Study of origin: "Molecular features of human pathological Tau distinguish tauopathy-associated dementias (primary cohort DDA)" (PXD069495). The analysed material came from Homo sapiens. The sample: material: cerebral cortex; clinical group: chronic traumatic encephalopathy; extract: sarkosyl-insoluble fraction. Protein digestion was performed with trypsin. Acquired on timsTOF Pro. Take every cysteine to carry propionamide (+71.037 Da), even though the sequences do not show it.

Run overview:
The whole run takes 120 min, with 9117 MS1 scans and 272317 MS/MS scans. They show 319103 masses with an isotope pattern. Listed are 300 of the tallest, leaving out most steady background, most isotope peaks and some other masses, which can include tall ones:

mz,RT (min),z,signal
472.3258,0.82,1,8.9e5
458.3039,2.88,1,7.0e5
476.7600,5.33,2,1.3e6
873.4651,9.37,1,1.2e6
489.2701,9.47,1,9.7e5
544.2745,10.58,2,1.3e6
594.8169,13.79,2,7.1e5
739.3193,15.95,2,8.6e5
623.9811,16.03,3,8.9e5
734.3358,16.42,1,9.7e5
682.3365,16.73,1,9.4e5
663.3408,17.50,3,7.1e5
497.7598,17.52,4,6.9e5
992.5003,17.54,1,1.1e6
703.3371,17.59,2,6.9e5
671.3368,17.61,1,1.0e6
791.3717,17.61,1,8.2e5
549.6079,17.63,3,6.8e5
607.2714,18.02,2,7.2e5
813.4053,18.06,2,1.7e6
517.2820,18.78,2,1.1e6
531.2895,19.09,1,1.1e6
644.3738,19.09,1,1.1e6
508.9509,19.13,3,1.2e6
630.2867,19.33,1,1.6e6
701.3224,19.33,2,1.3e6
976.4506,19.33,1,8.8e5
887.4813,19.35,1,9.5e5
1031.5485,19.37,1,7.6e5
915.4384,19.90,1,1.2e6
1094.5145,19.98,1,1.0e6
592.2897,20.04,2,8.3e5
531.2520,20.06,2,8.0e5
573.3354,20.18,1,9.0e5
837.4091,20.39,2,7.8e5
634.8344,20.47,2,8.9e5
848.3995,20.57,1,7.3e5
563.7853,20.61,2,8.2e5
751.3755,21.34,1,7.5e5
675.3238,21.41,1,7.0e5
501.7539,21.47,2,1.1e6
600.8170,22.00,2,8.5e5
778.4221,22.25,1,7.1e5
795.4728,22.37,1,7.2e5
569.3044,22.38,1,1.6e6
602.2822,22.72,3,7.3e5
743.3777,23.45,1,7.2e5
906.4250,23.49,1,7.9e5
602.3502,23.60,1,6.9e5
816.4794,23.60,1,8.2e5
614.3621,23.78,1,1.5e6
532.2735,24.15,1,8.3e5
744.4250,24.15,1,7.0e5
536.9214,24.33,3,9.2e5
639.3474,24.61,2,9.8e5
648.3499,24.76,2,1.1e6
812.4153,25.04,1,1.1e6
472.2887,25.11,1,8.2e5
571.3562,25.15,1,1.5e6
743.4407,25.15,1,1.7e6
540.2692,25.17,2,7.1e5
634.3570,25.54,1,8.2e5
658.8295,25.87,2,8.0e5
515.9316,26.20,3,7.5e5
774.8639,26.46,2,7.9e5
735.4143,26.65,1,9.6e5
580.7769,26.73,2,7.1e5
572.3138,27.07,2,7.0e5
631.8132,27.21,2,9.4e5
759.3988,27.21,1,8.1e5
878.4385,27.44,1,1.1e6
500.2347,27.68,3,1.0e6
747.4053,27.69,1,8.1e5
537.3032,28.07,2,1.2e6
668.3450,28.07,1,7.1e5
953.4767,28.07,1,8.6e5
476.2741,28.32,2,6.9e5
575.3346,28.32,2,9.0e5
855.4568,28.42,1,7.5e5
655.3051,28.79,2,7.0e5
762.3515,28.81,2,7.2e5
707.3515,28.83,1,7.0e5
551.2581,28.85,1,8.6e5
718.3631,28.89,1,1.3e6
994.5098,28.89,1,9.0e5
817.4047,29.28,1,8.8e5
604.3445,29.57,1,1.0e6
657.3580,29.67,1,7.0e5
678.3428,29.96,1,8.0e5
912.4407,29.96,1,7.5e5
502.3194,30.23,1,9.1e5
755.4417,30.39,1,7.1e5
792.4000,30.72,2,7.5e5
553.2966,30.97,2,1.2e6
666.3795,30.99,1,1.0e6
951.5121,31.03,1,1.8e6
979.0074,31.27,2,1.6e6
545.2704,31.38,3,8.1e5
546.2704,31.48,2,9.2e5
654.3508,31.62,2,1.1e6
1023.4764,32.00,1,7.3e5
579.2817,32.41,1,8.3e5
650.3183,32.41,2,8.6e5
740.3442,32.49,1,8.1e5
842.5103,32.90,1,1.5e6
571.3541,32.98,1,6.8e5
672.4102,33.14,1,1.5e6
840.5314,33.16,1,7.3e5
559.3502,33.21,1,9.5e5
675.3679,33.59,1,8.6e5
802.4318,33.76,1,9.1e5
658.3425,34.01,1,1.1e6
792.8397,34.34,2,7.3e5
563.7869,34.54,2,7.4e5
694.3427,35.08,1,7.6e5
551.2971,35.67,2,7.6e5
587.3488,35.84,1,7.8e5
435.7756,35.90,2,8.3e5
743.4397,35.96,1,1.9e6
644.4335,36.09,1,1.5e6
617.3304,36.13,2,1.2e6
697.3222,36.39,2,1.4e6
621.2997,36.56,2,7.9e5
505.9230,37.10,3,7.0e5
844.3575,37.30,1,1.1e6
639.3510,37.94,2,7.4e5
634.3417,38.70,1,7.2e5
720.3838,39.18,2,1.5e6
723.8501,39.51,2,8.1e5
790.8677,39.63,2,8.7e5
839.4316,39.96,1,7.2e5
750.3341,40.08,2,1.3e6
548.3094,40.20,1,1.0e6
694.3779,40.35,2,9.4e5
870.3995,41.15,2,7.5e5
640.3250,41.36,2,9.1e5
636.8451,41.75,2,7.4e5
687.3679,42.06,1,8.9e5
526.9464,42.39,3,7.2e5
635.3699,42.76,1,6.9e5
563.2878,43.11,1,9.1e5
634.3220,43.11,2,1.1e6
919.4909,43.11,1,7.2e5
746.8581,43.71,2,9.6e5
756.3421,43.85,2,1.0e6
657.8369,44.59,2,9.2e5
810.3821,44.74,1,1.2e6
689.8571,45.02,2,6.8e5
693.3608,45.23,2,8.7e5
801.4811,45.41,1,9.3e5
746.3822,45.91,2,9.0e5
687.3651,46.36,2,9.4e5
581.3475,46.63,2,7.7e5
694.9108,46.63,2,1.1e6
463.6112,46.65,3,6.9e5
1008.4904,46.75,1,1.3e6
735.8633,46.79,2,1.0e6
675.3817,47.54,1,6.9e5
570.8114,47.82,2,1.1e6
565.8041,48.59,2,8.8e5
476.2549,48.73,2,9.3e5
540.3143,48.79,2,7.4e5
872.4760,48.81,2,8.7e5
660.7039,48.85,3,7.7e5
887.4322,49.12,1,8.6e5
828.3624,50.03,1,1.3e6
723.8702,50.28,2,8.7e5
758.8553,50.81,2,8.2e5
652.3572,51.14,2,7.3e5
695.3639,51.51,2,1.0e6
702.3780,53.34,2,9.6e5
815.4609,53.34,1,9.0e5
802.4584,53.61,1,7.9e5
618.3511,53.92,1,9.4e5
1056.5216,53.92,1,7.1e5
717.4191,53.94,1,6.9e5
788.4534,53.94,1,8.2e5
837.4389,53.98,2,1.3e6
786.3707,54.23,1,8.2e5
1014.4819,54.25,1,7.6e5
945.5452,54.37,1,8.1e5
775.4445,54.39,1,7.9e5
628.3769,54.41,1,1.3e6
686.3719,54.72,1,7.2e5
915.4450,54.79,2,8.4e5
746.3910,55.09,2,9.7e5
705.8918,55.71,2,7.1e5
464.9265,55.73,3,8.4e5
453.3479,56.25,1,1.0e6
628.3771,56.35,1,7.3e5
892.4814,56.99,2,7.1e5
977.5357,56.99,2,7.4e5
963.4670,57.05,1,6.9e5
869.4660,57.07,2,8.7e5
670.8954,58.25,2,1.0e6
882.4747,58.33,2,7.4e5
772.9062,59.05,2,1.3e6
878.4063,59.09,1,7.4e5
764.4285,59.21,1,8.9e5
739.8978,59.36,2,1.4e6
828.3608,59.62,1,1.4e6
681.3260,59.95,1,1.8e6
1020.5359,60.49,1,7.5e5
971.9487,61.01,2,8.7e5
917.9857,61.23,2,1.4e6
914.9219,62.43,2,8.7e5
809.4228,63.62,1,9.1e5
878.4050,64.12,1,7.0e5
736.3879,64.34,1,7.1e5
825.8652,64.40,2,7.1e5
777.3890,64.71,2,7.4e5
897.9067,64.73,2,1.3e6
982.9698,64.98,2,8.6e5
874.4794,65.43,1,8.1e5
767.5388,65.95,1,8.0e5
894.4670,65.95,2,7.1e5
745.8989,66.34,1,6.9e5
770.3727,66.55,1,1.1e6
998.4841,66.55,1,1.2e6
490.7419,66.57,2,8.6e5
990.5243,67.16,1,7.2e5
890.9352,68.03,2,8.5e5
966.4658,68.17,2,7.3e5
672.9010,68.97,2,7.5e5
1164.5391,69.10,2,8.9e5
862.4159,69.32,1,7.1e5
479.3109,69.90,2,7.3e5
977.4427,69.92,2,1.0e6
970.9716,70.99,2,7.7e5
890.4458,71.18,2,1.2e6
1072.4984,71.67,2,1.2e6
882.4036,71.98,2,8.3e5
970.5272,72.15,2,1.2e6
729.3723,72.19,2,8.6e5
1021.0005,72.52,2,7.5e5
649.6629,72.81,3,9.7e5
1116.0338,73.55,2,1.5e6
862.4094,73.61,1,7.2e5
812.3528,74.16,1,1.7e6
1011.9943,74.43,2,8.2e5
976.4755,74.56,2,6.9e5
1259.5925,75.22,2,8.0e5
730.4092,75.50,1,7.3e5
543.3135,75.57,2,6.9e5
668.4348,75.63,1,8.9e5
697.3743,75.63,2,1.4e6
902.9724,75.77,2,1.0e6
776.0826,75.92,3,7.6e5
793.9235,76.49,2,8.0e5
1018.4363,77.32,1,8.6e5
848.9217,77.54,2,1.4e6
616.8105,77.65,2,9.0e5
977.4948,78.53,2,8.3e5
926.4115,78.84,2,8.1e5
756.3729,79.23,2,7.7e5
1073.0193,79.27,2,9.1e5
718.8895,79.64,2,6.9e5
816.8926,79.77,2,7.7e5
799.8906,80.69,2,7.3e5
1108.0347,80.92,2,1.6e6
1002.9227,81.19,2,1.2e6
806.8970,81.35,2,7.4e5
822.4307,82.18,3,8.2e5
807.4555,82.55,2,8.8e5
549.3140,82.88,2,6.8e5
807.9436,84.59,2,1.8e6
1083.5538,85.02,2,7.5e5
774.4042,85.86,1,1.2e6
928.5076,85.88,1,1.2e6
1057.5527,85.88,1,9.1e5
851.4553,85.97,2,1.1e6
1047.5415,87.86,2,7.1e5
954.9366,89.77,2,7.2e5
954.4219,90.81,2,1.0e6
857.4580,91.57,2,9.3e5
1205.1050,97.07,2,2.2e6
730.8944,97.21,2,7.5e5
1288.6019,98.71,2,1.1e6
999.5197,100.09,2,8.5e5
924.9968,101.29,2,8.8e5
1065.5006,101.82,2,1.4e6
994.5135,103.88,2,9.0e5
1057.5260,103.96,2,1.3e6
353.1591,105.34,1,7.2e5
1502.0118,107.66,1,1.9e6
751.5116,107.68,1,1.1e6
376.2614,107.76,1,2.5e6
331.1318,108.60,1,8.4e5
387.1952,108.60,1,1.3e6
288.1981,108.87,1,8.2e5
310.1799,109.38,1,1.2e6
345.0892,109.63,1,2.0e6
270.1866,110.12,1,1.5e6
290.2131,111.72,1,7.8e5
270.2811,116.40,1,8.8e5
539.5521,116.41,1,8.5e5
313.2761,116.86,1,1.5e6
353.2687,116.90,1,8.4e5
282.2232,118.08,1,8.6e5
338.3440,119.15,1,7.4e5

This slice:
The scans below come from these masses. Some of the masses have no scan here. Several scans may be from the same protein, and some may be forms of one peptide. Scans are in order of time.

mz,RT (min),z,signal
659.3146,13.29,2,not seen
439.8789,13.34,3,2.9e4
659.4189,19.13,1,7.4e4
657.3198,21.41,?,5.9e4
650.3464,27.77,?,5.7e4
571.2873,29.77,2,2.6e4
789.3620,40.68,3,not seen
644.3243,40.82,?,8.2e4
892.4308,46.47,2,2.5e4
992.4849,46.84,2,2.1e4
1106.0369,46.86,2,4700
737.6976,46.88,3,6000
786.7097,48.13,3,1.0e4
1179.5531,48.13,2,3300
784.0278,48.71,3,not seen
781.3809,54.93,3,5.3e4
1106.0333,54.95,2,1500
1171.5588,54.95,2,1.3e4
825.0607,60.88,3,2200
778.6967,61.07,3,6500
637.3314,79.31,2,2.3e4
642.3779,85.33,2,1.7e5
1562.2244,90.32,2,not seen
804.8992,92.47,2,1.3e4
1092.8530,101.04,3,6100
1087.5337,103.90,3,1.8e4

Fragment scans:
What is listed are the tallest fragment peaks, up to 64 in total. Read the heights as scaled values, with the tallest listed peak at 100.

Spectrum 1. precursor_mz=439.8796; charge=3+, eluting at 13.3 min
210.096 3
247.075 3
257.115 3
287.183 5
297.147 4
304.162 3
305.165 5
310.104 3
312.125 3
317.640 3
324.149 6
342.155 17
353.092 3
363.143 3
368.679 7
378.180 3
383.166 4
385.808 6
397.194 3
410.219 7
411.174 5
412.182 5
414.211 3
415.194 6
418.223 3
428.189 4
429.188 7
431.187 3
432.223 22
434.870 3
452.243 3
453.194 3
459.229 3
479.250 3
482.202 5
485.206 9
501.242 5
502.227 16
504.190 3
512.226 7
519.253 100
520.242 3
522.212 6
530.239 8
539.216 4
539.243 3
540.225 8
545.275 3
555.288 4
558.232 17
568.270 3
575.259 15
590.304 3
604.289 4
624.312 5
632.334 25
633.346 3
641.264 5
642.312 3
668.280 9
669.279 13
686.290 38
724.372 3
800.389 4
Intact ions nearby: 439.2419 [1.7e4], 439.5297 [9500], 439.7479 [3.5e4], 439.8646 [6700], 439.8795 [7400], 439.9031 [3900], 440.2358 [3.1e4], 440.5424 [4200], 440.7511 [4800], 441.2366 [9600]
Marked peaks: y2+ 304.16, y3+ 432.22, y4+ 519.25, y5+ 632.33, b3+ 342.16, b4+ 429.19, b5+ 558.23, b6+ 686.29, y3-H2O+ 414.21, y3-NH3+ 415.19, y4-H2O+ 501.24, y4-NH3+ 502.23, b3-H2O+ 324.15, b4-H2O+ 411.17, b5-H2O+ 540.23, b6-H2O+ 668.28, a5+ 530.24, internal HSEQ 482.20
Best hit: FGHSEQISQER
Confidence in the match: 99%
From: Transmembrane protein 106B (TMEM106B, Q9NUM4)

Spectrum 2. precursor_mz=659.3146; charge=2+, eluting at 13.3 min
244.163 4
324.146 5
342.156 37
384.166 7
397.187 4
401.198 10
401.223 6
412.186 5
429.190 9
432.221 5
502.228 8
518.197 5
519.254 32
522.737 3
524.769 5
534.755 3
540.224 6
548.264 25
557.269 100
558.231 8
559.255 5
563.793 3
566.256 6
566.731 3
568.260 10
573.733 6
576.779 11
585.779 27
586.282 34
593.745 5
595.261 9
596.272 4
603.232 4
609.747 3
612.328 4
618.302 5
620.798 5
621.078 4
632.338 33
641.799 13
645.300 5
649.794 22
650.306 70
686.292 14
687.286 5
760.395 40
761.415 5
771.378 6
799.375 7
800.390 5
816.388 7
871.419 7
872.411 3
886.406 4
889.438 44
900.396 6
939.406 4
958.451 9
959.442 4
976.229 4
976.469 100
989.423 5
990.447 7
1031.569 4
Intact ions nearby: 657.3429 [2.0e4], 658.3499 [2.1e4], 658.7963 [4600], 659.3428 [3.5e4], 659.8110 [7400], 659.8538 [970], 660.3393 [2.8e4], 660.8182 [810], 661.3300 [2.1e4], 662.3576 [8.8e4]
The same neutral mass as scan 1, at another charge and at about the same time. Shared peaks include that scan's b3+, b4+, b5+, b6+, y3+, y4+ and y5+.
Marked peaks: y3+ 432.22, y4+ 519.25, y5+ 632.34, y6+ 760.40, y7+ 889.44, y8+ 976.47, y9++ 557.27, y10++ 585.78, b3+ 342.16, b4+ 429.19, b5+ 558.23, b6+ 686.29, b7+ 799.38, b8+ 886.41, y4-NH3+ 502.23, y7-NH3+ 872.41, y8-H2O+ 958.45, y8-NH3+ 959.44, y9-H2O++ 548.26, y10-H2O++ 576.78, b3-H2O+ 324.15, b5-H2O+ 540.22, a7+ 771.38, p-H2O++ 650.31, y10++ iso1 586.28
Best hit: FGHSEQISQER
Confidence in the match: 99%
From: Transmembrane protein 106B (TMEM106B, Q9NUM4)

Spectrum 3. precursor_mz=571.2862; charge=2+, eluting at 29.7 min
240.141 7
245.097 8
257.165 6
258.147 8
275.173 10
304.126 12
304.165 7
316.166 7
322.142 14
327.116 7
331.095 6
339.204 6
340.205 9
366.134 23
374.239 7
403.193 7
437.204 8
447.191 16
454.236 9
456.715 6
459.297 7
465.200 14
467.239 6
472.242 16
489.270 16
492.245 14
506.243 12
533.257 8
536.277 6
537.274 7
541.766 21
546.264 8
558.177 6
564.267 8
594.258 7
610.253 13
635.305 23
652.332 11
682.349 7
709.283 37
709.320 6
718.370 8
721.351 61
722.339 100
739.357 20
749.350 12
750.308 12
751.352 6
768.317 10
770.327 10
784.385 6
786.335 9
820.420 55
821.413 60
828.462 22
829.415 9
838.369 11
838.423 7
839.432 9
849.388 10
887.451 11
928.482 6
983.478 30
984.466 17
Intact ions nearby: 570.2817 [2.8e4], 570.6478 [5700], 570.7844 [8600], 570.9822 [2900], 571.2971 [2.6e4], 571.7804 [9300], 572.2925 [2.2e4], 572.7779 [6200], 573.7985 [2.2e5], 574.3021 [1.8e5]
Marked peaks: y2+ 275.17, y3+ 374.24, y4+ 489.27, y5+ 652.33, y6+ 721.35, y7+ 820.42, y8+ 983.48, y8++ 492.25, b3+ 322.14, b7+ 768.32, y2-NH3+ 258.15, y4-NH3+ 472.24, y5-NH3+ 635.31, b3-H2O+ 304.13, b4-H2O+ 403.19, b7-H2O+ 750.31, b8-H2O+ 849.39, internal VS[Dehydrated]YD 447.19
Best hit: SAYVS[Dehydrated]YDVQK
Confidence in the match: 90%
From: Transmembrane protein 106B (TMEM106B, Q9NUM4)

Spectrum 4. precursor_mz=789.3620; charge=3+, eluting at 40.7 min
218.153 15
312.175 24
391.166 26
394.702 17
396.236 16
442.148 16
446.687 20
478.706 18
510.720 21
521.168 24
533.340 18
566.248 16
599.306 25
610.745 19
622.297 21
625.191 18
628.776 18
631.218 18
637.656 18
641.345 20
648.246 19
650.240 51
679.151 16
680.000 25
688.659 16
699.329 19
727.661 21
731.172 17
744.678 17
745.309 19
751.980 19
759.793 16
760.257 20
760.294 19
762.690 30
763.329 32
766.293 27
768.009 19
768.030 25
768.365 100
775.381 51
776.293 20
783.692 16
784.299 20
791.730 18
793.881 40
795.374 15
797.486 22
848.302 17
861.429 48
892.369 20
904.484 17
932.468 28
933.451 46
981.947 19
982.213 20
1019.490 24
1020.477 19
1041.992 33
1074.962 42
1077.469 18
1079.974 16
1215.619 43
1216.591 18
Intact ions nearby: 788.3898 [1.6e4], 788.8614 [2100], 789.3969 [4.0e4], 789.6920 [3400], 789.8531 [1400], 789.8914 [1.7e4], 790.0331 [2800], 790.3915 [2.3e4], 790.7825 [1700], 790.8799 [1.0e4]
Marked peaks: y2+ 218.15, y7+ 775.38, y16++ 932.47, b5+ 650.24, b6+ 763.33, b7+ 892.37, b7++ 446.69, b8++ 510.72, b18++ 1074.96, b6-CH4SO+ 699.33, b6-H2O+ 745.31, p-CH4SO+++ 768.03, p-NH3+++ 783.69
Best hit: HM[Oxidation]M[Oxidation]AFIEQEANEKAEEIDAK
Confidence in the match: 90%
From: V-type proton ATPase subunit E 1 (ATP6V1E1, P36543) (or a close relative)

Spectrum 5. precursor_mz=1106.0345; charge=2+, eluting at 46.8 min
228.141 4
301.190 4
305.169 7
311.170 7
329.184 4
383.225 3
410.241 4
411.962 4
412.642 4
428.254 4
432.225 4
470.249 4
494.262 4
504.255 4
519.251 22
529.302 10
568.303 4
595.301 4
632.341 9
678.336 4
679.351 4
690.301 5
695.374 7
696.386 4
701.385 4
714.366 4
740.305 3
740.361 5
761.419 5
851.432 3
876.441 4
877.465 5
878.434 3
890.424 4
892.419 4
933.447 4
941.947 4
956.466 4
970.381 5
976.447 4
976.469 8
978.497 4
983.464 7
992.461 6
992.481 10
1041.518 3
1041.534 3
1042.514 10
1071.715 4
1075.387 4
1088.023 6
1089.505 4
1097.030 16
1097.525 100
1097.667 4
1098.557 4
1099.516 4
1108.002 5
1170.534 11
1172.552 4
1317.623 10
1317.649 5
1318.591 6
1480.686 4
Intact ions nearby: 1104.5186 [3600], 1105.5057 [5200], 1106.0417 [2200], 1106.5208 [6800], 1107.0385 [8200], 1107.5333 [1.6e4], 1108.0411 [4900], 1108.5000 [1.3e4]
Against scan 1, this peptide measures about 893.44 Da heavier. Recurring here: that scan's y3+, y4+ and y5+.
Marked peaks: y3+ 432.23, y4+ 519.25, y5+ 632.34, y8+ 976.47, y10+ 1170.53, y11+ 1317.62, y12+ 1480.69, y15++ 892.42, y16++ 941.95, y17++ 992.48, b3+ 329.18, b4+ 428.25, b5+ 529.30, b9+ 1041.52, b10+ 1098.56, b16++ 890.42, y16-NH3++ 933.45, y17-H2O++ 983.46, b3-H2O+ 311.17, b4-H2O+ 410.24, b7-NH3+ 714.37, b8-H2O+ 876.44, a3+ 301.19, p-H2O++ 1097.03, p-NH3++ 1097.53
Best hit: QVTVTTTYFGHSEQISQER
Confidence in the match: 99%
From: Transmembrane protein 106B (TMEM106B, Q9NUM4)

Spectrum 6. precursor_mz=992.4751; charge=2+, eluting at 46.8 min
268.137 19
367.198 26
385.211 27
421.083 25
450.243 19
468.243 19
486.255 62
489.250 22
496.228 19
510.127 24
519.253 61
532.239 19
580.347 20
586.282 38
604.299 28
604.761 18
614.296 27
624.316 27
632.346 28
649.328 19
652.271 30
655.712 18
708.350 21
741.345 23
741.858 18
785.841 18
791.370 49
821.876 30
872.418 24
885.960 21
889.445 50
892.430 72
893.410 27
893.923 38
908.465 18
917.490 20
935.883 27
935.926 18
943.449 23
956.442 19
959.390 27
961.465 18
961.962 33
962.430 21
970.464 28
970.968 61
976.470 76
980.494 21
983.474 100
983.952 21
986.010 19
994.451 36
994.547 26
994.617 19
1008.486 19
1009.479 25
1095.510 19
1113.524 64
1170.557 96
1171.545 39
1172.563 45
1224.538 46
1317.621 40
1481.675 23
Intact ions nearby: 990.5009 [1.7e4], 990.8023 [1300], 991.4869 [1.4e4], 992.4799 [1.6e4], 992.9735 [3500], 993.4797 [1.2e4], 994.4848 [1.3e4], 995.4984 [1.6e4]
Relative to scan 5, the neutral mass is about 227.12 Da lighter. The two peak together, so the shorter may have broken off the longer in the ion source. Shared peaks include that scan's y4+, y5+, y8+, y10+, y11+ and y15++.
Marked peaks: y4+ 519.25, y5+ 632.35, y7+ 889.45, y8+ 976.47, y9+ 1113.52, y10+ 1170.56, y11+ 1317.62, y13++ 791.37, y15++ 892.43, b9+ 1008.49, b10+ 1095.51, b11+ 1224.54, y7-NH3+ 872.42, b4-H2O+ 385.21, b5-H2O+ 486.26, b6-H2O+ 649.33, p-H2O++ 983.47, p-NH3++ 983.95
Best hit: TVTTTYFGHSEQISQER
Confidence in the match: 99%
From: Transmembrane protein 106B (TMEM106B, Q9NUM4)

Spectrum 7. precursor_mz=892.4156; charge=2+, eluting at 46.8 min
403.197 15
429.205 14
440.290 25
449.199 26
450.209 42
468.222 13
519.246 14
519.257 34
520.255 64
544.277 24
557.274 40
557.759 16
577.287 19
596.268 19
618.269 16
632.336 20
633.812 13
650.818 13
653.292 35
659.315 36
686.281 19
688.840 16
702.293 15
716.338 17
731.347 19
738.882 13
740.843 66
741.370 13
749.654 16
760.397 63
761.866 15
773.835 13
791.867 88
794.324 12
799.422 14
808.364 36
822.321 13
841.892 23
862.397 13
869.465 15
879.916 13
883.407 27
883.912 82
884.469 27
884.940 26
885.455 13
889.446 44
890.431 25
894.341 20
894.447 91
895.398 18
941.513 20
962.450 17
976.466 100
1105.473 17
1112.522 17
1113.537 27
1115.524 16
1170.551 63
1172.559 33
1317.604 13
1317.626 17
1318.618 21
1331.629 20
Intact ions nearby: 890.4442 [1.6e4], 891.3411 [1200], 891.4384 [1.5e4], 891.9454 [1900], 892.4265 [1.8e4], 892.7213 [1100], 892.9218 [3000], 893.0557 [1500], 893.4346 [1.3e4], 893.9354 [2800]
Against scan 6, this peptide measures about 200.12 Da lighter. Recurring here: that scan's y4+, y5+, y7+, y8+, y9+, y10+ and y11+. Moved by the same mass: scan 6's b9+ to 808.36 (b7+ here), b10+ to 895.40 (b8+ here).
Marked peaks: y4+ 519.26, y5+ 632.34, y6+ 760.40, y7+ 889.45, y8+ 976.47, y9+ 1113.54, y9++ 557.27, y10+ 1170.55, y11+ 1317.63, y11++ 659.32, y14++ 841.89, b7+ 808.36, b8+ 895.40, b13++ 740.84, b4-H2O+ 449.20, b5-H2O+ 596.27, b6-H2O+ 653.29, p-H2O++ 883.41, p-NH3++ 883.91, y11+ iso1 1318.62
Best hit: TTTYFGHSEQISQER
Confidence in the match: 99%
From: Transmembrane protein 106B (TMEM106B, Q9NUM4)

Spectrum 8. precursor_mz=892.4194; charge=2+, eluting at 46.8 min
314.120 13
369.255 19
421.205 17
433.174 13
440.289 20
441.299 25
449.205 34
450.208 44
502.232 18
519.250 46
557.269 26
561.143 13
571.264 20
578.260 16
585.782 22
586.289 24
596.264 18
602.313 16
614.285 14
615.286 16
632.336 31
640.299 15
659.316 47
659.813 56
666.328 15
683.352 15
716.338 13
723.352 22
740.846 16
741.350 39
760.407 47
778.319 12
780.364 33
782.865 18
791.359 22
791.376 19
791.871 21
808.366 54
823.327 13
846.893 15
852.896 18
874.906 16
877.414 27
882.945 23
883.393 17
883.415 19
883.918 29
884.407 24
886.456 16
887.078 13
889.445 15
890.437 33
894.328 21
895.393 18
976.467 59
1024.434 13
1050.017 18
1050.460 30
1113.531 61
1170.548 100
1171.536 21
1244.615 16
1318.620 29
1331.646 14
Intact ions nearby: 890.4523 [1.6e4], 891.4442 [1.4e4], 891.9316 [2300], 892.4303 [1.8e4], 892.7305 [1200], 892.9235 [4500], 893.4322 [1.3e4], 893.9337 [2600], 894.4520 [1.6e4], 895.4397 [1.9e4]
The same precursor as scan 7 and at about the same time. The peaks in common include that scan's y5+, y6+, y7+, y8+, y9+, y9++, y10+ and y11++.
Marked peaks: y4+ 519.25, y5+ 632.34, y6+ 760.41, y7+ 889.45, y8+ 976.47, y9+ 1113.53, y9++ 557.27, y10+ 1170.55, y10++ 585.78, y11++ 659.32, y13++ 791.38, b5+ 614.29, b7+ 808.37, b8+ 895.39, b9+ 1024.43, b13++ 740.85, y4-NH3+ 502.23, y13-NH3++ 782.87, b4-H2O+ 449.21, b5-H2O+ 596.26, a5+ 586.29, p-H2O++ 883.42, p-NH3++ 883.92, y11++ iso1 659.81, y13++ iso1 791.87
Best hit: TTTYFGHSEQISQER
Confidence in the match: 99%
From: Transmembrane protein 106B (TMEM106B, Q9NUM4)

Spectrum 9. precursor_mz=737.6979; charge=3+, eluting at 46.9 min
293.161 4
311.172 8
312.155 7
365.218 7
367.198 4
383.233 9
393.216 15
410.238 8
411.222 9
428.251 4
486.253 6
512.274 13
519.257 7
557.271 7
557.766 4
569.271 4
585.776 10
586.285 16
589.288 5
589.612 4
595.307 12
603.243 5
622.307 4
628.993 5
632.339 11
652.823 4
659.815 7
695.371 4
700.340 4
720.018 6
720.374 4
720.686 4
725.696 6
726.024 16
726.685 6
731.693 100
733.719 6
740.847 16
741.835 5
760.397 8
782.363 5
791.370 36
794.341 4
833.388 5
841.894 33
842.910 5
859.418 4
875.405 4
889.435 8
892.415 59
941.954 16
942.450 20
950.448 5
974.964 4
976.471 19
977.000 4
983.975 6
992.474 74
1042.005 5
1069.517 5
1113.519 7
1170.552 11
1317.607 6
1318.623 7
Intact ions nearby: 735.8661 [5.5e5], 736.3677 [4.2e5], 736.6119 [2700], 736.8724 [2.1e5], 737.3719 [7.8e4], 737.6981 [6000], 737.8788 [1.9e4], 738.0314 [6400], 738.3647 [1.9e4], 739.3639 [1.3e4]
Same neutral mass as scan 5, in a different charge state and at about the same time. Shared peaks include scan 5's y4+, y5+, y8+, y10+, y11+, y15++, y16++ and y17++.
Marked peaks: y4+ 519.26, y5+ 632.34, y6+ 760.40, y7+ 889.44, y8+ 976.47, y9+ 1113.52, y9++ 557.27, y10+ 1170.55, y10++ 585.78, y11+ 1317.61, y12++ 740.85, y13++ 791.37, y14++ 841.89, y15++ 892.42, y16++ 941.95, y17++ 992.47, y18++ 1042.01, b4+ 428.25, y13-H2O++ 782.36, y14-NH3++ 833.39, y17-NH3++ 983.98, b3-H2O+ 311.17, b3-NH3+ 312.16, b4-H2O+ 410.24, b4-NH3+ 411.22, b5-NH3+ 512.27, b12-H2O++ 652.82, p-H2O+++ 731.69, y16++ iso1 942.45
Best hit: QVTVTTTYFGHSEQISQER
Confidence in the match: 99%
From: Transmembrane protein 106B (TMEM106B, Q9NUM4)

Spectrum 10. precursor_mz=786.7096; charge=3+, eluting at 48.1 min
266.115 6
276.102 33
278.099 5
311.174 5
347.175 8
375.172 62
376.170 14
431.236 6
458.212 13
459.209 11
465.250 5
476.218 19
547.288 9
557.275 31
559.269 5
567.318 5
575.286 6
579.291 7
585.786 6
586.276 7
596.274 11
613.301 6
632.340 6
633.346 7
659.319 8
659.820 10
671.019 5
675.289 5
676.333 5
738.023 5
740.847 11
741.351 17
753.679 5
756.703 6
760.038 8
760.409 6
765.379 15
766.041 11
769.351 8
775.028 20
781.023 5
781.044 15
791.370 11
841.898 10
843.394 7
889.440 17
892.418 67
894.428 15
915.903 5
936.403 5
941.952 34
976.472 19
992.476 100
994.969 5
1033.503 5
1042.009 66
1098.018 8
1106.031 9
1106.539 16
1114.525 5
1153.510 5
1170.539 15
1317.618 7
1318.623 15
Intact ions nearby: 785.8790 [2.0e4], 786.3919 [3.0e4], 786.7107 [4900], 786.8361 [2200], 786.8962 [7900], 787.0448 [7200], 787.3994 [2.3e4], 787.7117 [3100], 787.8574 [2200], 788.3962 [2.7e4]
Compared with scan 9, this peptide measures about 147.04 Da heavier. The peaks in common include that scan's y11+, y12++, y13++, y14++, y15++, y16++, y17++ and y18++. Moved by the same mass: scan 9's b4+ to 575.29 (b5+ here).
Marked peaks: y5+ 632.34, y7+ 889.44, y8+ 976.47, y9++ 557.28, y10+ 1170.54, y10++ 585.79, y11+ 1317.62, y11++ 659.32, y12++ 740.85, y13++ 791.37, y14++ 841.90, y15++ 892.42, y16++ 941.95, y17++ 992.48, y18++ 1042.01, y19++ 1106.03, b2+ 276.10, b3+ 375.17, b4+ 476.22, b5+ 575.29, b6+ 676.33, y10-NH3+ 1153.51, y18-NH3++ 1033.50, b3-CH4SO+ 311.17, b4-H2O+ 458.21, a3+ 347.18, p-CH4SO+++ 765.38, p-NH3+++ 781.02, y11++ iso1 659.82, y12++ iso1 741.35, y19++ iso1 1106.54
Best hit: M[Oxidation]QVTVTTTYFGHSEQISQER
Confidence in the match: 99%
From: Transmembrane protein 106B (TMEM106B, Q9NUM4)

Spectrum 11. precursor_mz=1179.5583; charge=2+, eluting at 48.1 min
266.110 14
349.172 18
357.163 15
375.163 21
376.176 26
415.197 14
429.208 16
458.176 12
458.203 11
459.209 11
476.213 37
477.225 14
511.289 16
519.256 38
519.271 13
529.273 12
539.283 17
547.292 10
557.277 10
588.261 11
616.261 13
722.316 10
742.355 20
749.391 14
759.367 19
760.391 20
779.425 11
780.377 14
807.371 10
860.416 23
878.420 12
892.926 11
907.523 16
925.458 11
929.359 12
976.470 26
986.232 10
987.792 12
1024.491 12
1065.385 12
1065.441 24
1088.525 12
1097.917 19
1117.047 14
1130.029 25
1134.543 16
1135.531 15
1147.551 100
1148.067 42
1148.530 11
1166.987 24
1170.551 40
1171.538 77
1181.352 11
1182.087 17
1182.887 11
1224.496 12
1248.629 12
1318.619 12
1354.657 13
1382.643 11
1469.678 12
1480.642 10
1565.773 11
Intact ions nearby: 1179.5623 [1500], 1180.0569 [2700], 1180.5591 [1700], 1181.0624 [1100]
Same neutral mass as scan 10, in a different charge state and at about the same time. The peaks in common include that scan's b3+, b4+, y8+ and y10+.
Marked peaks: y4+ 519.26, y6+ 760.39, y8+ 976.47, y10+ 1170.55, b3+ 375.16, b4+ 476.21, b8+ 878.42, b12+ 1382.64, b13+ 1469.68, y3-NH3+ 415.20, b3-H2O+ 357.16, b4-H2O+ 458.20, b5-CH4SO+ 511.29, b5-H2O+ 557.28, b7-H2O+ 759.37, b8-H2O+ 860.42, b10-NH3+ 1171.54, p-CH4SO++ 1147.55
Best hit: M[Oxidation]QVTVTTTYFGHSEQISQER
Confidence in the match: 85%
From: Transmembrane protein 106B (TMEM106B, Q9NUM4)

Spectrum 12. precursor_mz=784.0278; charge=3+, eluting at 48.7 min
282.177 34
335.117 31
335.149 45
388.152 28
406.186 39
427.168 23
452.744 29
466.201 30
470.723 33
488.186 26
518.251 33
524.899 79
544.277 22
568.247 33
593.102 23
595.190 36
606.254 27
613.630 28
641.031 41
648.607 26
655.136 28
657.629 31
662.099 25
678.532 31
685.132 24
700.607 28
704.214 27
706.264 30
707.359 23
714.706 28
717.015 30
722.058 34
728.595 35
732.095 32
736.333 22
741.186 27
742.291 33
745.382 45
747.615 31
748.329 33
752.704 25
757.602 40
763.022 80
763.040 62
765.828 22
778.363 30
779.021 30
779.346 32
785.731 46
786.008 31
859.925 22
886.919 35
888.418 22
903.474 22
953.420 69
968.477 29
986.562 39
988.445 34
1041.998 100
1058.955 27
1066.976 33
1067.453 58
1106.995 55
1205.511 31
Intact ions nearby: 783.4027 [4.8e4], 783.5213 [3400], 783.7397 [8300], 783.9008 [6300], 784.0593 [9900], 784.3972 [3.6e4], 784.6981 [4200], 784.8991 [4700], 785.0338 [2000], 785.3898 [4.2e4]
Marked peaks: y8+ 903.47, y19++ 1107.00, b18++ 1066.98, b13-H2O++ 779.35, a3+ 388.15, p-NH3+++ 778.36
Best hit: HMM[Oxidation]AFIEQEANEKAEEIDAK
Confidence in the match: 40%
Competing matches: HM[Oxidation]MAFIEQEANEKAEEIDAK [20%]
The site of the modification is ambiguous.
From: V-type proton ATPase subunit E 1 (ATP6V1E1, P36543) (or a close relative), if the peptide is right

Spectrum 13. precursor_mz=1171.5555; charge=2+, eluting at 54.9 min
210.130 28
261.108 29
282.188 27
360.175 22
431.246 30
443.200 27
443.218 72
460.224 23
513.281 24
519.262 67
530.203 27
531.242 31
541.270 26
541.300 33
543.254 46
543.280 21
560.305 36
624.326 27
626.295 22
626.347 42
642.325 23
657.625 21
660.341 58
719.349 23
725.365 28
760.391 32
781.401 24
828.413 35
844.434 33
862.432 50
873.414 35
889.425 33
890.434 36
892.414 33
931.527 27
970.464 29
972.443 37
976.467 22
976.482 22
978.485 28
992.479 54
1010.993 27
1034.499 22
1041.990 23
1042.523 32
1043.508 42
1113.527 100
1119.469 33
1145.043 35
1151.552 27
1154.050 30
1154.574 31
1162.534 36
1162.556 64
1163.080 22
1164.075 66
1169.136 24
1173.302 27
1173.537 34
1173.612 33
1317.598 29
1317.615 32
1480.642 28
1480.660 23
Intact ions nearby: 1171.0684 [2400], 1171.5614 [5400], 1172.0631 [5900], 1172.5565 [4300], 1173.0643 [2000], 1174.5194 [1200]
Against scan 11, the neutral mass is about 16.01 Da lighter. Shared peaks include that scan's y4+, y6+ and y8+. Moved by the same mass: scan 11's b8+ to 862.43.
Marked peaks: y4+ 519.26, y6+ 760.39, y7+ 889.43, y8+ 976.47, y9+ 1113.53, y11+ 1317.62, y12+ 1480.66, y15++ 892.41, y17++ 992.48, y18++ 1041.99, b4+ 460.22, b6+ 660.34, b8+ 862.43, b4-NH3+ 443.20, b5-H2O+ 541.27, b6-H2O+ 642.33, b8-H2O+ 844.43, b10-H2O+ 1154.57, b18-H2O++ 1010.99, p-H2O++ 1162.56, y7+ iso1 890.43
Best hit: MQVTVTTTYFGHSEQISQER
Confidence in the match: 99%
From: Transmembrane protein 106B (TMEM106B, Q9NUM4)

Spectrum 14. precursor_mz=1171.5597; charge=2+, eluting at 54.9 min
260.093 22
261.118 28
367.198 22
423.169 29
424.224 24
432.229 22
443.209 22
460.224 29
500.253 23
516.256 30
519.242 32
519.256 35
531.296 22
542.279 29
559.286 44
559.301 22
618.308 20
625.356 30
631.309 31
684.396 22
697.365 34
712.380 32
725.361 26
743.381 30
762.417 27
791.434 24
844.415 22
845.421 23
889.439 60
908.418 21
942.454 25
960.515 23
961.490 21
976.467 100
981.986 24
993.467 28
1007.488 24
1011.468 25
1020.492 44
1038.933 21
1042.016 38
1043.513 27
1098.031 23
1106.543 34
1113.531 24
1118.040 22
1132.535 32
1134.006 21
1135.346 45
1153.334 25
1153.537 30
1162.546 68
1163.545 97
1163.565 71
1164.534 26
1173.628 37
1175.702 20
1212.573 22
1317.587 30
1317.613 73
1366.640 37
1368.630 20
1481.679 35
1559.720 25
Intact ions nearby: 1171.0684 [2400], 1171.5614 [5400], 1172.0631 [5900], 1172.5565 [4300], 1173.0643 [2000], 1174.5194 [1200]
Same precursor as scan 13 and at about the same time. The peaks in common include that scan's b4+, y4+, y7+, y8+, y9+ and y11+.
Marked peaks: y3+ 432.23, y4+ 519.26, y7+ 889.44, y8+ 976.47, y9+ 1113.53, y11+ 1317.61, y18++ 1042.02, b4+ 460.22, b5+ 559.29, b12+ 1366.64, y10-NH3+ 1153.54, b7-H2O+ 743.38, b8-H2O+ 844.42, b8-NH3+ 845.42, b9-H2O+ 1007.49, b11-NH3+ 1212.57, b18-NH3++ 1011.47, a5+ 531.30, p-H2O++ 1162.55
Best hit: MQVTVTTTYFGHSEQISQER
Confidence in the match: 90%
From: Transmembrane protein 106B (TMEM106B, Q9NUM4)

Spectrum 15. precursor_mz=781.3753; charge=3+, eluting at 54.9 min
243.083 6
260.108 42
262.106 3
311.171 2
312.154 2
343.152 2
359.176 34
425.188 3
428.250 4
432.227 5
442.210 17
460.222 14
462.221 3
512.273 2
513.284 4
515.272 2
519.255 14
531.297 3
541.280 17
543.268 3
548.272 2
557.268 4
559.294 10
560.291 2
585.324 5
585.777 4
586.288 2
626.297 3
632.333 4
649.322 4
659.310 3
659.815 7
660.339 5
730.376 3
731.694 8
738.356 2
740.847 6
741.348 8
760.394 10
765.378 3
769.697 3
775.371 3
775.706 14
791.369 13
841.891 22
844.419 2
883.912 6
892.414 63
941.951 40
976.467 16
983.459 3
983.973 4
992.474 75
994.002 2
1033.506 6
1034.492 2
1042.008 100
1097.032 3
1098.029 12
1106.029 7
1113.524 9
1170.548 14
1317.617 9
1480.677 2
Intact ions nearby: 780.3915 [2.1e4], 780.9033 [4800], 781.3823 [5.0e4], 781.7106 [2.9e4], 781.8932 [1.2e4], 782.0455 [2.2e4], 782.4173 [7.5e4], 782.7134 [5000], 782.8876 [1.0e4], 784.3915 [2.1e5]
Same neutral mass as scan 14, at another charge and at about the same time. The peaks in common include that scan's b4+, b5+, y4+, y8+, y9+, y11+ and y18++.
Marked peaks: y4+ 519.26, y5+ 632.33, y6+ 760.39, y8+ 976.47, y9+ 1113.52, y9++ 557.27, y10+ 1170.55, y10++ 585.78, y11+ 1317.62, y11++ 659.31, y12+ 1480.68, y12++ 740.85, y13++ 791.37, y14++ 841.89, y15++ 892.41, y16++ 941.95, y17++ 992.47, y18++ 1042.01, y19++ 1106.03, b2+ 260.11, b3+ 359.18, b4+ 460.22, b5+ 559.29, b6+ 660.34, y15-NH3++ 883.91, y17-H2O++ 983.46, y18-NH3++ 1033.51, y19-H2O++ 1097.03, b2-NH3+ 243.08, b4-H2O+ 442.21, b5-H2O+ 541.28, b8-H2O+ 844.42, a4+ 432.23, a5+ 531.30, p-H2O+++ 775.37, p-NH3+++ 775.71, internal QVTV 428.25, y12++ iso1 741.35
Best hit: MQVTVTTTYFGHSEQISQER
Confidence in the match: 99%
From: Transmembrane protein 106B (TMEM106B, Q9NUM4)

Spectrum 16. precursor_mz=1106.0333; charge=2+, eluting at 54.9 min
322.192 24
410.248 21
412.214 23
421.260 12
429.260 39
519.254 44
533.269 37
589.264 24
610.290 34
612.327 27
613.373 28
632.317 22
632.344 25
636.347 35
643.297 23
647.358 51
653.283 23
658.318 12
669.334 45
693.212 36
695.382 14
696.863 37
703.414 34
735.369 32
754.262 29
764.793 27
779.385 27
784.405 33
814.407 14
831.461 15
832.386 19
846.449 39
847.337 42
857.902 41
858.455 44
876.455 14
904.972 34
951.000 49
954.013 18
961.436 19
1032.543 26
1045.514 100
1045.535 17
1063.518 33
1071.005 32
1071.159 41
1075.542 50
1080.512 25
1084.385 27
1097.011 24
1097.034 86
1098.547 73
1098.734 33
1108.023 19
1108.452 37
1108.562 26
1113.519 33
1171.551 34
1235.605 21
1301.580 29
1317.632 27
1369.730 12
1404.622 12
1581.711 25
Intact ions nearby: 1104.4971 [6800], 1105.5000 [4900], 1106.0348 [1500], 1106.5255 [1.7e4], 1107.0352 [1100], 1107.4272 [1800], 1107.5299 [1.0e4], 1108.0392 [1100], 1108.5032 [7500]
Same precursor as scan 5, but 8 min later. Recurring here: scan 5's b10+, y4+, y5+ and y11+.
Marked peaks: y4+ 519.25, y5+ 632.34, y9+ 1113.52, y11+ 1317.63, y13+ 1581.71, b10+ 1098.55, b11+ 1235.61, b4-H2O+ 410.25, b6-H2O+ 612.33, b8-H2O+ 876.46, p-H2O++ 1097.03
Best hit: QVTVTTTYFGHSEQISQER
Confidence in the match: 55%
From: Transmembrane protein 106B (TMEM106B, Q9NUM4), if the peptide is right

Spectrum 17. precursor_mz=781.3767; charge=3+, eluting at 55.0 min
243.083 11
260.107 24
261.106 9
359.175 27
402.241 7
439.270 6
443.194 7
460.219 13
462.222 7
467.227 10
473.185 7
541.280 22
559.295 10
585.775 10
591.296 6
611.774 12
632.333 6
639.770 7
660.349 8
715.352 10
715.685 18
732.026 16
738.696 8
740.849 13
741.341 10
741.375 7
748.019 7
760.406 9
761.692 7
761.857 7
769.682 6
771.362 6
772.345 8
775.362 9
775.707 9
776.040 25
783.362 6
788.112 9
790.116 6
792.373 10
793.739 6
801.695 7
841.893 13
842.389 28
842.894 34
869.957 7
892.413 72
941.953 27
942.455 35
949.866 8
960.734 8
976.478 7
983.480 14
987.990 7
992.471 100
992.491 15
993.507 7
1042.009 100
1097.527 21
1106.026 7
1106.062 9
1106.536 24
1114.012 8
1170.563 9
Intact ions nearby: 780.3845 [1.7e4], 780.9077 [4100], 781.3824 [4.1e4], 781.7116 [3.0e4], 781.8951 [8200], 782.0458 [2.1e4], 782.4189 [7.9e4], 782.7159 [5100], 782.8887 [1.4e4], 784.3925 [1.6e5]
The same neutral mass as scan 14, in a different charge state and at about the same time. The peaks in common include that scan's b4+, b5+, y8+ and y18++.
Marked peaks: y5+ 632.33, y6+ 760.41, y8+ 976.48, y10+ 1170.56, y10++ 585.78, y12++ 740.85, y14++ 841.89, y15++ 892.41, y16++ 941.95, y17++ 992.47, y18++ 1042.01, y19++ 1106.03, b2+ 260.11, b3+ 359.18, b4+ 460.22, b5+ 559.30, b6+ 660.35, y17-H2O++ 983.48, y19-NH3++ 1097.53, b2-NH3+ 243.08, b4-NH3+ 443.19, b5-H2O+ 541.28, b14-NH3++ 783.36, p-H2O+++ 775.36, p-NH3+++ 775.71, y16++ iso1 942.46
Best hit: MQVTVTTTYFGHSEQISQER
Confidence in the match: 99%
From: Transmembrane protein 106B (TMEM106B, Q9NUM4)

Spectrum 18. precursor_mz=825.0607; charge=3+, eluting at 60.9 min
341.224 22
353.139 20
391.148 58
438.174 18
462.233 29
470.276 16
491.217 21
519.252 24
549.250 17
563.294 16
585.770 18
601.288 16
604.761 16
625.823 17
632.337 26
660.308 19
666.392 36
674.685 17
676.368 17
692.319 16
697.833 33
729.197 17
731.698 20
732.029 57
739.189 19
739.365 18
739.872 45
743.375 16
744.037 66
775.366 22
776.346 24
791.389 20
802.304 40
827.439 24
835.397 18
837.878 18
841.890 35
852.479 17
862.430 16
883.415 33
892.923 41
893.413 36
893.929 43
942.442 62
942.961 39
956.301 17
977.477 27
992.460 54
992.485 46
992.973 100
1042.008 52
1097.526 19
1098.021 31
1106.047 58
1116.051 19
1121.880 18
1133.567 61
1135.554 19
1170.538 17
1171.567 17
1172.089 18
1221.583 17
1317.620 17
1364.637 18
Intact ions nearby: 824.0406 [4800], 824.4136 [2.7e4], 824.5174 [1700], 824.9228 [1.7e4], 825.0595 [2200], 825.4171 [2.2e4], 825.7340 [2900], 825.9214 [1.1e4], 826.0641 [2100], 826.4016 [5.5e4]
Relative to scan 17, this peptide measures about 131.05 Da heavier. Shared peaks include scan 17's y5+, y10+, y10++, y14++, y17++, y18++ and y19++. Moved by the same mass: that scan's b6+ to 791.39 (b7+ here).
Marked peaks: y4+ 519.25, y5+ 632.34, y10+ 1170.54, y10++ 585.77, y11+ 1317.62, y14++ 841.89, y17++ 992.49, y18++ 1042.01, y19++ 1106.05, y20++ 1171.57, b3+ 391.15, b7+ 791.39, y6-NH3+ 743.38, y15-H2O++ 883.42, y19-NH3++ 1097.53, y19-NH3++ iso1 1098.02
Best hit: MMQVTVTTTYFGHSEQISQER
Confidence in the match: 90%
From: Transmembrane protein 106B (TMEM106B, Q9NUM4)

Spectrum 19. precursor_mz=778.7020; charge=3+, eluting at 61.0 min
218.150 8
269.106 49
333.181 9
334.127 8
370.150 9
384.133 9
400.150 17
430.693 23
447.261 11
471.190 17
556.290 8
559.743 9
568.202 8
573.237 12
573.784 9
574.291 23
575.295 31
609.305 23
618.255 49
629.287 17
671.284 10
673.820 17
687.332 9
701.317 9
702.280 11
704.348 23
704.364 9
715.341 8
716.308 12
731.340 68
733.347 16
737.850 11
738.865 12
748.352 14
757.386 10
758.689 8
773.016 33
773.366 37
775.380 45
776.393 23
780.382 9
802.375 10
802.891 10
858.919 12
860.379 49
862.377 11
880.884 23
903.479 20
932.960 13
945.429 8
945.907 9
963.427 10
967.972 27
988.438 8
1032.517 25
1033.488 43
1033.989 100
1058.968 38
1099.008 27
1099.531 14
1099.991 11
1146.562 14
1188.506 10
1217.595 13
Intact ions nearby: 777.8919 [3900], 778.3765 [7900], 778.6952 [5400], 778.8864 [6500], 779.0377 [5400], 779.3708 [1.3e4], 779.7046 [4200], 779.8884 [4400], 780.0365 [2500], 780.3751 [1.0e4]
Against scan 4, the neutral mass is about 31.98 Da lighter. Shared peaks include scan 4's y2+ and y7+. Shifted by that mass, divided by the ion's charge: that scan's b5+ to 618.26, b6+ to 731.34, b7+ to 860.38, b7++ to 430.69, b18++ to 1058.97.
Marked peaks: y2+ 218.15, y3+ 333.18, y5+ 575.30, y6+ 704.35, y7+ 775.38, y8+ 903.48, y9+ 1032.52, y10+ 1146.56, y10++ 573.78, y11+ 1217.60, y11++ 609.31, y12++ 673.82, y13++ 737.85, y14++ 802.38, y15++ 858.92, y17++ 967.97, y18++ 1033.49, y19++ 1099.01, b2+ 269.11, b3+ 400.15, b4+ 471.19, b5+ 618.26, b6+ 731.34, b7+ 860.38, b7++ 430.69, b8+ 988.44, b10+ 1188.51, b12++ 716.31, b18++ 1058.97, p-NH3+++ 773.02, internal MMA 334.13, y18++ iso1 1033.99
Best hit: HMMAFIEQEANEKAEEIDAK
Confidence in the match: 99%
From: V-type proton ATPase subunit E 1 (ATP6V1E1, P36543) (or a close relative)

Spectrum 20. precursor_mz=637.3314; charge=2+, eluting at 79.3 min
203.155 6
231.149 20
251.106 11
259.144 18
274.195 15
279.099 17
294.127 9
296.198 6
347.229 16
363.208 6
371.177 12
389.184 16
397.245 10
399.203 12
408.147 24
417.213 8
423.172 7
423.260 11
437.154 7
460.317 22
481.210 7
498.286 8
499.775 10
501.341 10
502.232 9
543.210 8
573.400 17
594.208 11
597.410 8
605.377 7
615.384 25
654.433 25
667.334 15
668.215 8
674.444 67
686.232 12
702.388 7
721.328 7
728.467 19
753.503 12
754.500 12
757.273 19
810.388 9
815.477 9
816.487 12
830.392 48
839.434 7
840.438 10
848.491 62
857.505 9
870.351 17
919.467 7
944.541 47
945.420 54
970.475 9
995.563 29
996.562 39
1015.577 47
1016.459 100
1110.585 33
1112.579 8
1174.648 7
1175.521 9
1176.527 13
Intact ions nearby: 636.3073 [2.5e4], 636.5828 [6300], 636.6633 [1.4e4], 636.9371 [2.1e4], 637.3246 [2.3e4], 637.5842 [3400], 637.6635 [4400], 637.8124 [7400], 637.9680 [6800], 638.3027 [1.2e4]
Marked peaks: y3+ 347.23, y4+ 460.32, y5+ 573.40, y6+ 674.44, y7+ 848.49, y8+ 995.56, y8++ 498.29, y9+ 1110.59, b2+ 279.10, a2+ 251.11, internal CTL-H2O 371.18, internal CTL 389.18, internal FCT 423.17
Best hit: YDFCTLISIK
Confidence in the match: 99%
From: Transmembrane protein 106B (TMEM106B, Q9NUM4)

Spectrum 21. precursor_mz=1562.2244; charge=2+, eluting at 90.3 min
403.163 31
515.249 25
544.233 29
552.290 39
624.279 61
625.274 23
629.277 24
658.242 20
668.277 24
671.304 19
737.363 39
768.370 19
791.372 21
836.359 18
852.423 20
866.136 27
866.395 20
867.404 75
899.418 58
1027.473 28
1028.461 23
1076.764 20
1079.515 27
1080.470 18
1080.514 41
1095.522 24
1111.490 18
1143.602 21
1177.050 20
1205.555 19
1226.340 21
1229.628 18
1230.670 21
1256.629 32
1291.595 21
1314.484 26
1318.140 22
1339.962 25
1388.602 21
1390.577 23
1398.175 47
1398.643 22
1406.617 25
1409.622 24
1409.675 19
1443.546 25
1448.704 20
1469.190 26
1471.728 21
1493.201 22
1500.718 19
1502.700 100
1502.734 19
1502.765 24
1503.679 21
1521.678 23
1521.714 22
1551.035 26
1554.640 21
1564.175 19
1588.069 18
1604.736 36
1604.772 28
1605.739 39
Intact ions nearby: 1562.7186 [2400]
Marked peaks: y5+ 624.28, y6+ 737.36, y7+ 866.40, y10+ 1079.52, y15+ 1604.77, y25++ 1398.18, b6+ 671.30, b8+ 899.42, b9+ 1027.47, b12+ 1406.62, b12-H2O+ 1388.60
Best hit: NDVDVQIDQESYLPEDIAGGVEIYNGDR
Confidence in the match: 90%
From: V-type proton ATPase subunit E 1 (ATP6V1E1, P36543)

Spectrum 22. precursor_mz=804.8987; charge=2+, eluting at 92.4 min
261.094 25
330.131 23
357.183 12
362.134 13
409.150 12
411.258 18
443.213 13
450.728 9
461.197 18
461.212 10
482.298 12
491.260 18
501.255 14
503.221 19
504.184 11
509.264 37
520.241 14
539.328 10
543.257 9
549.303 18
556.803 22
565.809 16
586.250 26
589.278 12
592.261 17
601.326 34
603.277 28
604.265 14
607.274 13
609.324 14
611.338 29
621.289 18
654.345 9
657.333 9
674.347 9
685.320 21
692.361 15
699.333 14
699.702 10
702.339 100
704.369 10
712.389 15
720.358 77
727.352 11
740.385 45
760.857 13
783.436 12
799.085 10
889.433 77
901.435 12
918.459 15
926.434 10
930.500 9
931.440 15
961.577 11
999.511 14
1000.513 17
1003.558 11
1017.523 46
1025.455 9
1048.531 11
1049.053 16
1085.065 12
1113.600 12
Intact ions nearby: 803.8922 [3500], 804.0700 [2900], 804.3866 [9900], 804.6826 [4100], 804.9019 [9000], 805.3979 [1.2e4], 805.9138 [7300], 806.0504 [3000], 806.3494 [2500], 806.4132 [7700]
Marked peaks: y5+ 592.26, y8+ 889.43, b4+ 520.24, b5+ 621.29, b6+ 720.36, b8+ 918.46, b9+ 1017.52, y2-H2O+ 261.09, b5-H2O+ 603.28, b5-NH3+ 604.27, b6-H2O+ 702.34, b8-NH3+ 901.44, b9-H2O+ 999.51, a6+ 692.36, internal AEE 330.13, internal PTVI 411.26, internal IAEE 443.21, internal PTVIA 482.30, internal PTVIAE 611.34, b9-H2O+ iso1 1000.51
Best hit: QIDYTVPTVIAEEM
Confidence in the match: 90%
From: Transmembrane protein 106B (TMEM106B, Q9NUM4)

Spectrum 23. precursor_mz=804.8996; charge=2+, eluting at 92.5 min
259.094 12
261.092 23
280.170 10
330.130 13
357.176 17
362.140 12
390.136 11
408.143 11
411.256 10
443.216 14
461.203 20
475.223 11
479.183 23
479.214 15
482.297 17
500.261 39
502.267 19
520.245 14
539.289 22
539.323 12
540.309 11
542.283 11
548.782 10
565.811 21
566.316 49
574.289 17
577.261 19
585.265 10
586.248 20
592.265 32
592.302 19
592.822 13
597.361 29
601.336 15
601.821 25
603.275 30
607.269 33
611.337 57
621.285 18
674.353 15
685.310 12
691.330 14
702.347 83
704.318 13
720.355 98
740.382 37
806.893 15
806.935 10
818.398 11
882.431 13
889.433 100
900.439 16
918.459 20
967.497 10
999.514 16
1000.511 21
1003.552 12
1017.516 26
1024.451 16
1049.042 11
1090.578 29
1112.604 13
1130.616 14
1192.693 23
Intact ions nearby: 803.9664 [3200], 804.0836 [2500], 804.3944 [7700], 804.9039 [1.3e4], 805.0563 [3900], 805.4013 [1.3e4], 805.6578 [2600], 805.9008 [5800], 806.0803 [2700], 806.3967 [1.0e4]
The same precursor as scan 22 and at about the same time. Shared peaks include that scan's b4+, b5+, b6+, b8+, b9+, y5+ and y8+.
Marked peaks: y3+ 408.14, y4+ 479.18, y5+ 592.27, y6+ 691.33, y8+ 889.43, b3+ 357.18, b4+ 520.25, b5+ 621.29, b6+ 720.36, b8+ 918.46, b9+ 1017.52, b10+ 1130.62, y2-H2O+ 261.09, y3-H2O+ 390.14, b5-H2O+ 603.28, b6-H2O+ 702.35, b8-H2O+ 900.44, b9-H2O+ 999.51, b9-NH3+ 1000.51, b10-H2O+ 1112.60, internal EE 259.09, internal AEE 330.13, internal PTVI 411.26, internal IAEE 443.22, internal DYTV 479.21, internal PTVIA 482.30, internal PTVIAE 611.34
Best hit: QIDYTVPTVIAEEM
Confidence in the match: 99%
From: Transmembrane protein 106B (TMEM106B, Q9NUM4)

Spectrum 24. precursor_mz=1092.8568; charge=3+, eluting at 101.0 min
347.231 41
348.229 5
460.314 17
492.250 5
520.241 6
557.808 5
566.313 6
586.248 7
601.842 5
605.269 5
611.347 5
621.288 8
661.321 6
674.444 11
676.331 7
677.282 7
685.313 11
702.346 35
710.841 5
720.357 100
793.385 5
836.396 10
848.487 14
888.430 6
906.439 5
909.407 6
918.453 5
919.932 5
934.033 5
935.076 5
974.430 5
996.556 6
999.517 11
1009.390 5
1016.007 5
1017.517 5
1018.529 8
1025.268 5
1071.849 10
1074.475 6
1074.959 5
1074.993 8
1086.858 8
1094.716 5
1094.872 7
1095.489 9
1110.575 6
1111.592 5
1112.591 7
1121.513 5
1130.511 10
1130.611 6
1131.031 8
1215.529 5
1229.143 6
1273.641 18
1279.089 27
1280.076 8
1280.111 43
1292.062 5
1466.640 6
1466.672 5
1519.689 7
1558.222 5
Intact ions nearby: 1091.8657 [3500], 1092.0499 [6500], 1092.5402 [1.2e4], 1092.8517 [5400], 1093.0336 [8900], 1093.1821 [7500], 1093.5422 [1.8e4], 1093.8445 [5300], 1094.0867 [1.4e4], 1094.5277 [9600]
Against scan 23, the neutral mass is about 1667.76 Da heavier. Recurring here: that scan's b4+, b5+, b6+, b8+, b9+ and b10+.
Marked peaks: y3+ 347.23, y4+ 460.31, y6+ 674.44, y7+ 848.49, y9+ 1110.58, y10+ 1273.64, y11++ 710.84, y14++ 909.41, y18++ 1130.51, y21++ 1279.09, b4+ 520.24, b5+ 621.29, b6+ 720.36, b8+ 918.45, b9+ 1017.52, b10+ 1130.61, y18-H2O++ 1121.51, b6-H2O+ 702.35, b9-H2O+ 999.52, b10-H2O+ 1112.59, p-H2O+++ 1086.86
Best hit: QIDYTVPTVIAEEM[Oxidation]SYM[Oxidation]YDFCTLISIK
Confidence in the match: 99%
From: Transmembrane protein 106B (TMEM106B, Q9NUM4)

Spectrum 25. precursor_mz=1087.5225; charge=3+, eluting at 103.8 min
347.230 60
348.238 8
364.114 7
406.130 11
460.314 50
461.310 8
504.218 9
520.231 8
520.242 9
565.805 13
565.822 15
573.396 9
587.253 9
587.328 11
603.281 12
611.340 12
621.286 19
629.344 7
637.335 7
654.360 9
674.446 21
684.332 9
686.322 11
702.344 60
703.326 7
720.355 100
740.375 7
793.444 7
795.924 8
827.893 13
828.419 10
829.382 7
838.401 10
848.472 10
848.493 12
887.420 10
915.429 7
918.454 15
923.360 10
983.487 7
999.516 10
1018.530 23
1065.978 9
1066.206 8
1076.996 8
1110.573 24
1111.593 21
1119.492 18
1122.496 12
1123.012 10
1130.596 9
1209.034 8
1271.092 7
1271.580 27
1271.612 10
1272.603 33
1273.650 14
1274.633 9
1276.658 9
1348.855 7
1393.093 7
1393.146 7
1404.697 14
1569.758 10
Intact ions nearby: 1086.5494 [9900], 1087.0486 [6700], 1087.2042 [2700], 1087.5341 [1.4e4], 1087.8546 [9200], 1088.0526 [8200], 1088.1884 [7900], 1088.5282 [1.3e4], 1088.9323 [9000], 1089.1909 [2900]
Relative to scan 24, this peptide measures about 16.00 Da lighter. The peaks in common include that scan's b8+, b10+, y3+, y4+, y6+, y7+, y9+ and y10+. Moved by the same mass, divided by the ion's charge: that scan's y18++ to 1122.50, y21++ to 1271.09.
Marked peaks: y3+ 347.23, y4+ 460.31, y5+ 573.40, y6+ 674.45, y7+ 848.49, y9+ 1110.57, y10+ 1273.65, y10++ 637.34, y11+ 1404.70, y13++ 827.89, y17++ 1065.98, y18++ 1122.50, y21++ 1271.09, b4+ 520.24, b5+ 621.29, b6+ 720.36, b8+ 918.45, b10+ 1130.60, b5-H2O+ 603.28, b6-H2O+ 702.34, b6-NH3+ 703.33, b9-H2O+ 999.52, internal EM[Oxidation]S 364.11, internal EEM[Oxidation] 406.13, internal PTVIAE 611.34
Best hit: QIDYTVPTVIAEEM[Oxidation]SYMYDFCTLISIK
Confidence in the match: 95%
From: Transmembrane protein 106B (TMEM106B, Q9NUM4)

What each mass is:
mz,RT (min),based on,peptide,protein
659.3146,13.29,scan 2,FGHSEQISQER,TMEM106B
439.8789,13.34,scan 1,FGHSEQISQER,TMEM106B
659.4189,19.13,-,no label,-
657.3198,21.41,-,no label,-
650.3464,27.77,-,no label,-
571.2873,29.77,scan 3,SAYVS[Dehydrated]YDVQK,TMEM106B
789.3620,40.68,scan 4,HM[Oxidation]M[Oxidation]AFIEQEANEKAEEIDAK,ATP6V1E1 (or a close relative)
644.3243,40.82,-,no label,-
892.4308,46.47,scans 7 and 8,TTTYFGHSEQISQER,TMEM106B
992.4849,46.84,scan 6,TVTTTYFGHSEQISQER,TMEM106B
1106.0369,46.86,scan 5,QVTVTTTYFGHSEQISQER,TMEM106B
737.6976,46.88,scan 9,QVTVTTTYFGHSEQISQER,TMEM106B
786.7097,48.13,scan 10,M[Oxidation]QVTVTTTYFGHSEQISQER,TMEM106B
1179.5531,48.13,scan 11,M[Oxidation]QVTVTTTYFGHSEQISQER,TMEM106B
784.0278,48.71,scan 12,HMM[Oxidation]AFIEQEANEKAEEIDAK (only a guess),"ATP6V1E1 (or a close relative), if the peptide is right"
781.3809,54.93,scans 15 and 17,MQVTVTTTYFGHSEQISQER,TMEM106B
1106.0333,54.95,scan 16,QVTVTTTYFGHSEQISQER (uncertain),"TMEM106B, if the peptide is right"
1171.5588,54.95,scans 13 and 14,MQVTVTTTYFGHSEQISQER,TMEM106B
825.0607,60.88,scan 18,MMQVTVTTTYFGHSEQISQER,TMEM106B
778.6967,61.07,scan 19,HMMAFIEQEANEKAEEIDAK,ATP6V1E1 (or a close relative)
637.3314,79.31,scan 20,YDFCTLISIK,TMEM106B
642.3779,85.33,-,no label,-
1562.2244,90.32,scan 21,NDVDVQIDQESYLPEDIAGGVEIYNGDR,ATP6V1E1
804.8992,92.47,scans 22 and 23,QIDYTVPTVIAEEM,TMEM106B
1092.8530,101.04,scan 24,QIDYTVPTVIAEEM[Oxidation]SYM[Oxidation]YDFCTLISIK,TMEM106B
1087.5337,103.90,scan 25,QIDYTVPTVIAEEM[Oxidation]SYMYDFCTLISIK,TMEM106B

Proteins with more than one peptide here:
- Scans 1, 2, 3, 5, 6, 7, 8, 9, 10, 11, 13, 14, 15, 17, 18, 20, 22, 23, 24 and 25: 10 peptides of Transmembrane protein 106B (TMEM106B, Q9NUM4). These scans cover residues 130-139, 194-220 and 227-247 of its 274 residues. Scan 16 may belong here too.
- Scans 4, 19 and 21: 2 peptides of V-type proton ATPase subunit E 1 (ATP6V1E1, P36543). These scans cover residues 14-33 and 161-188 of its 226 residues. 1 of the peptides could also come from a close relative. Scan 12 may belong here too.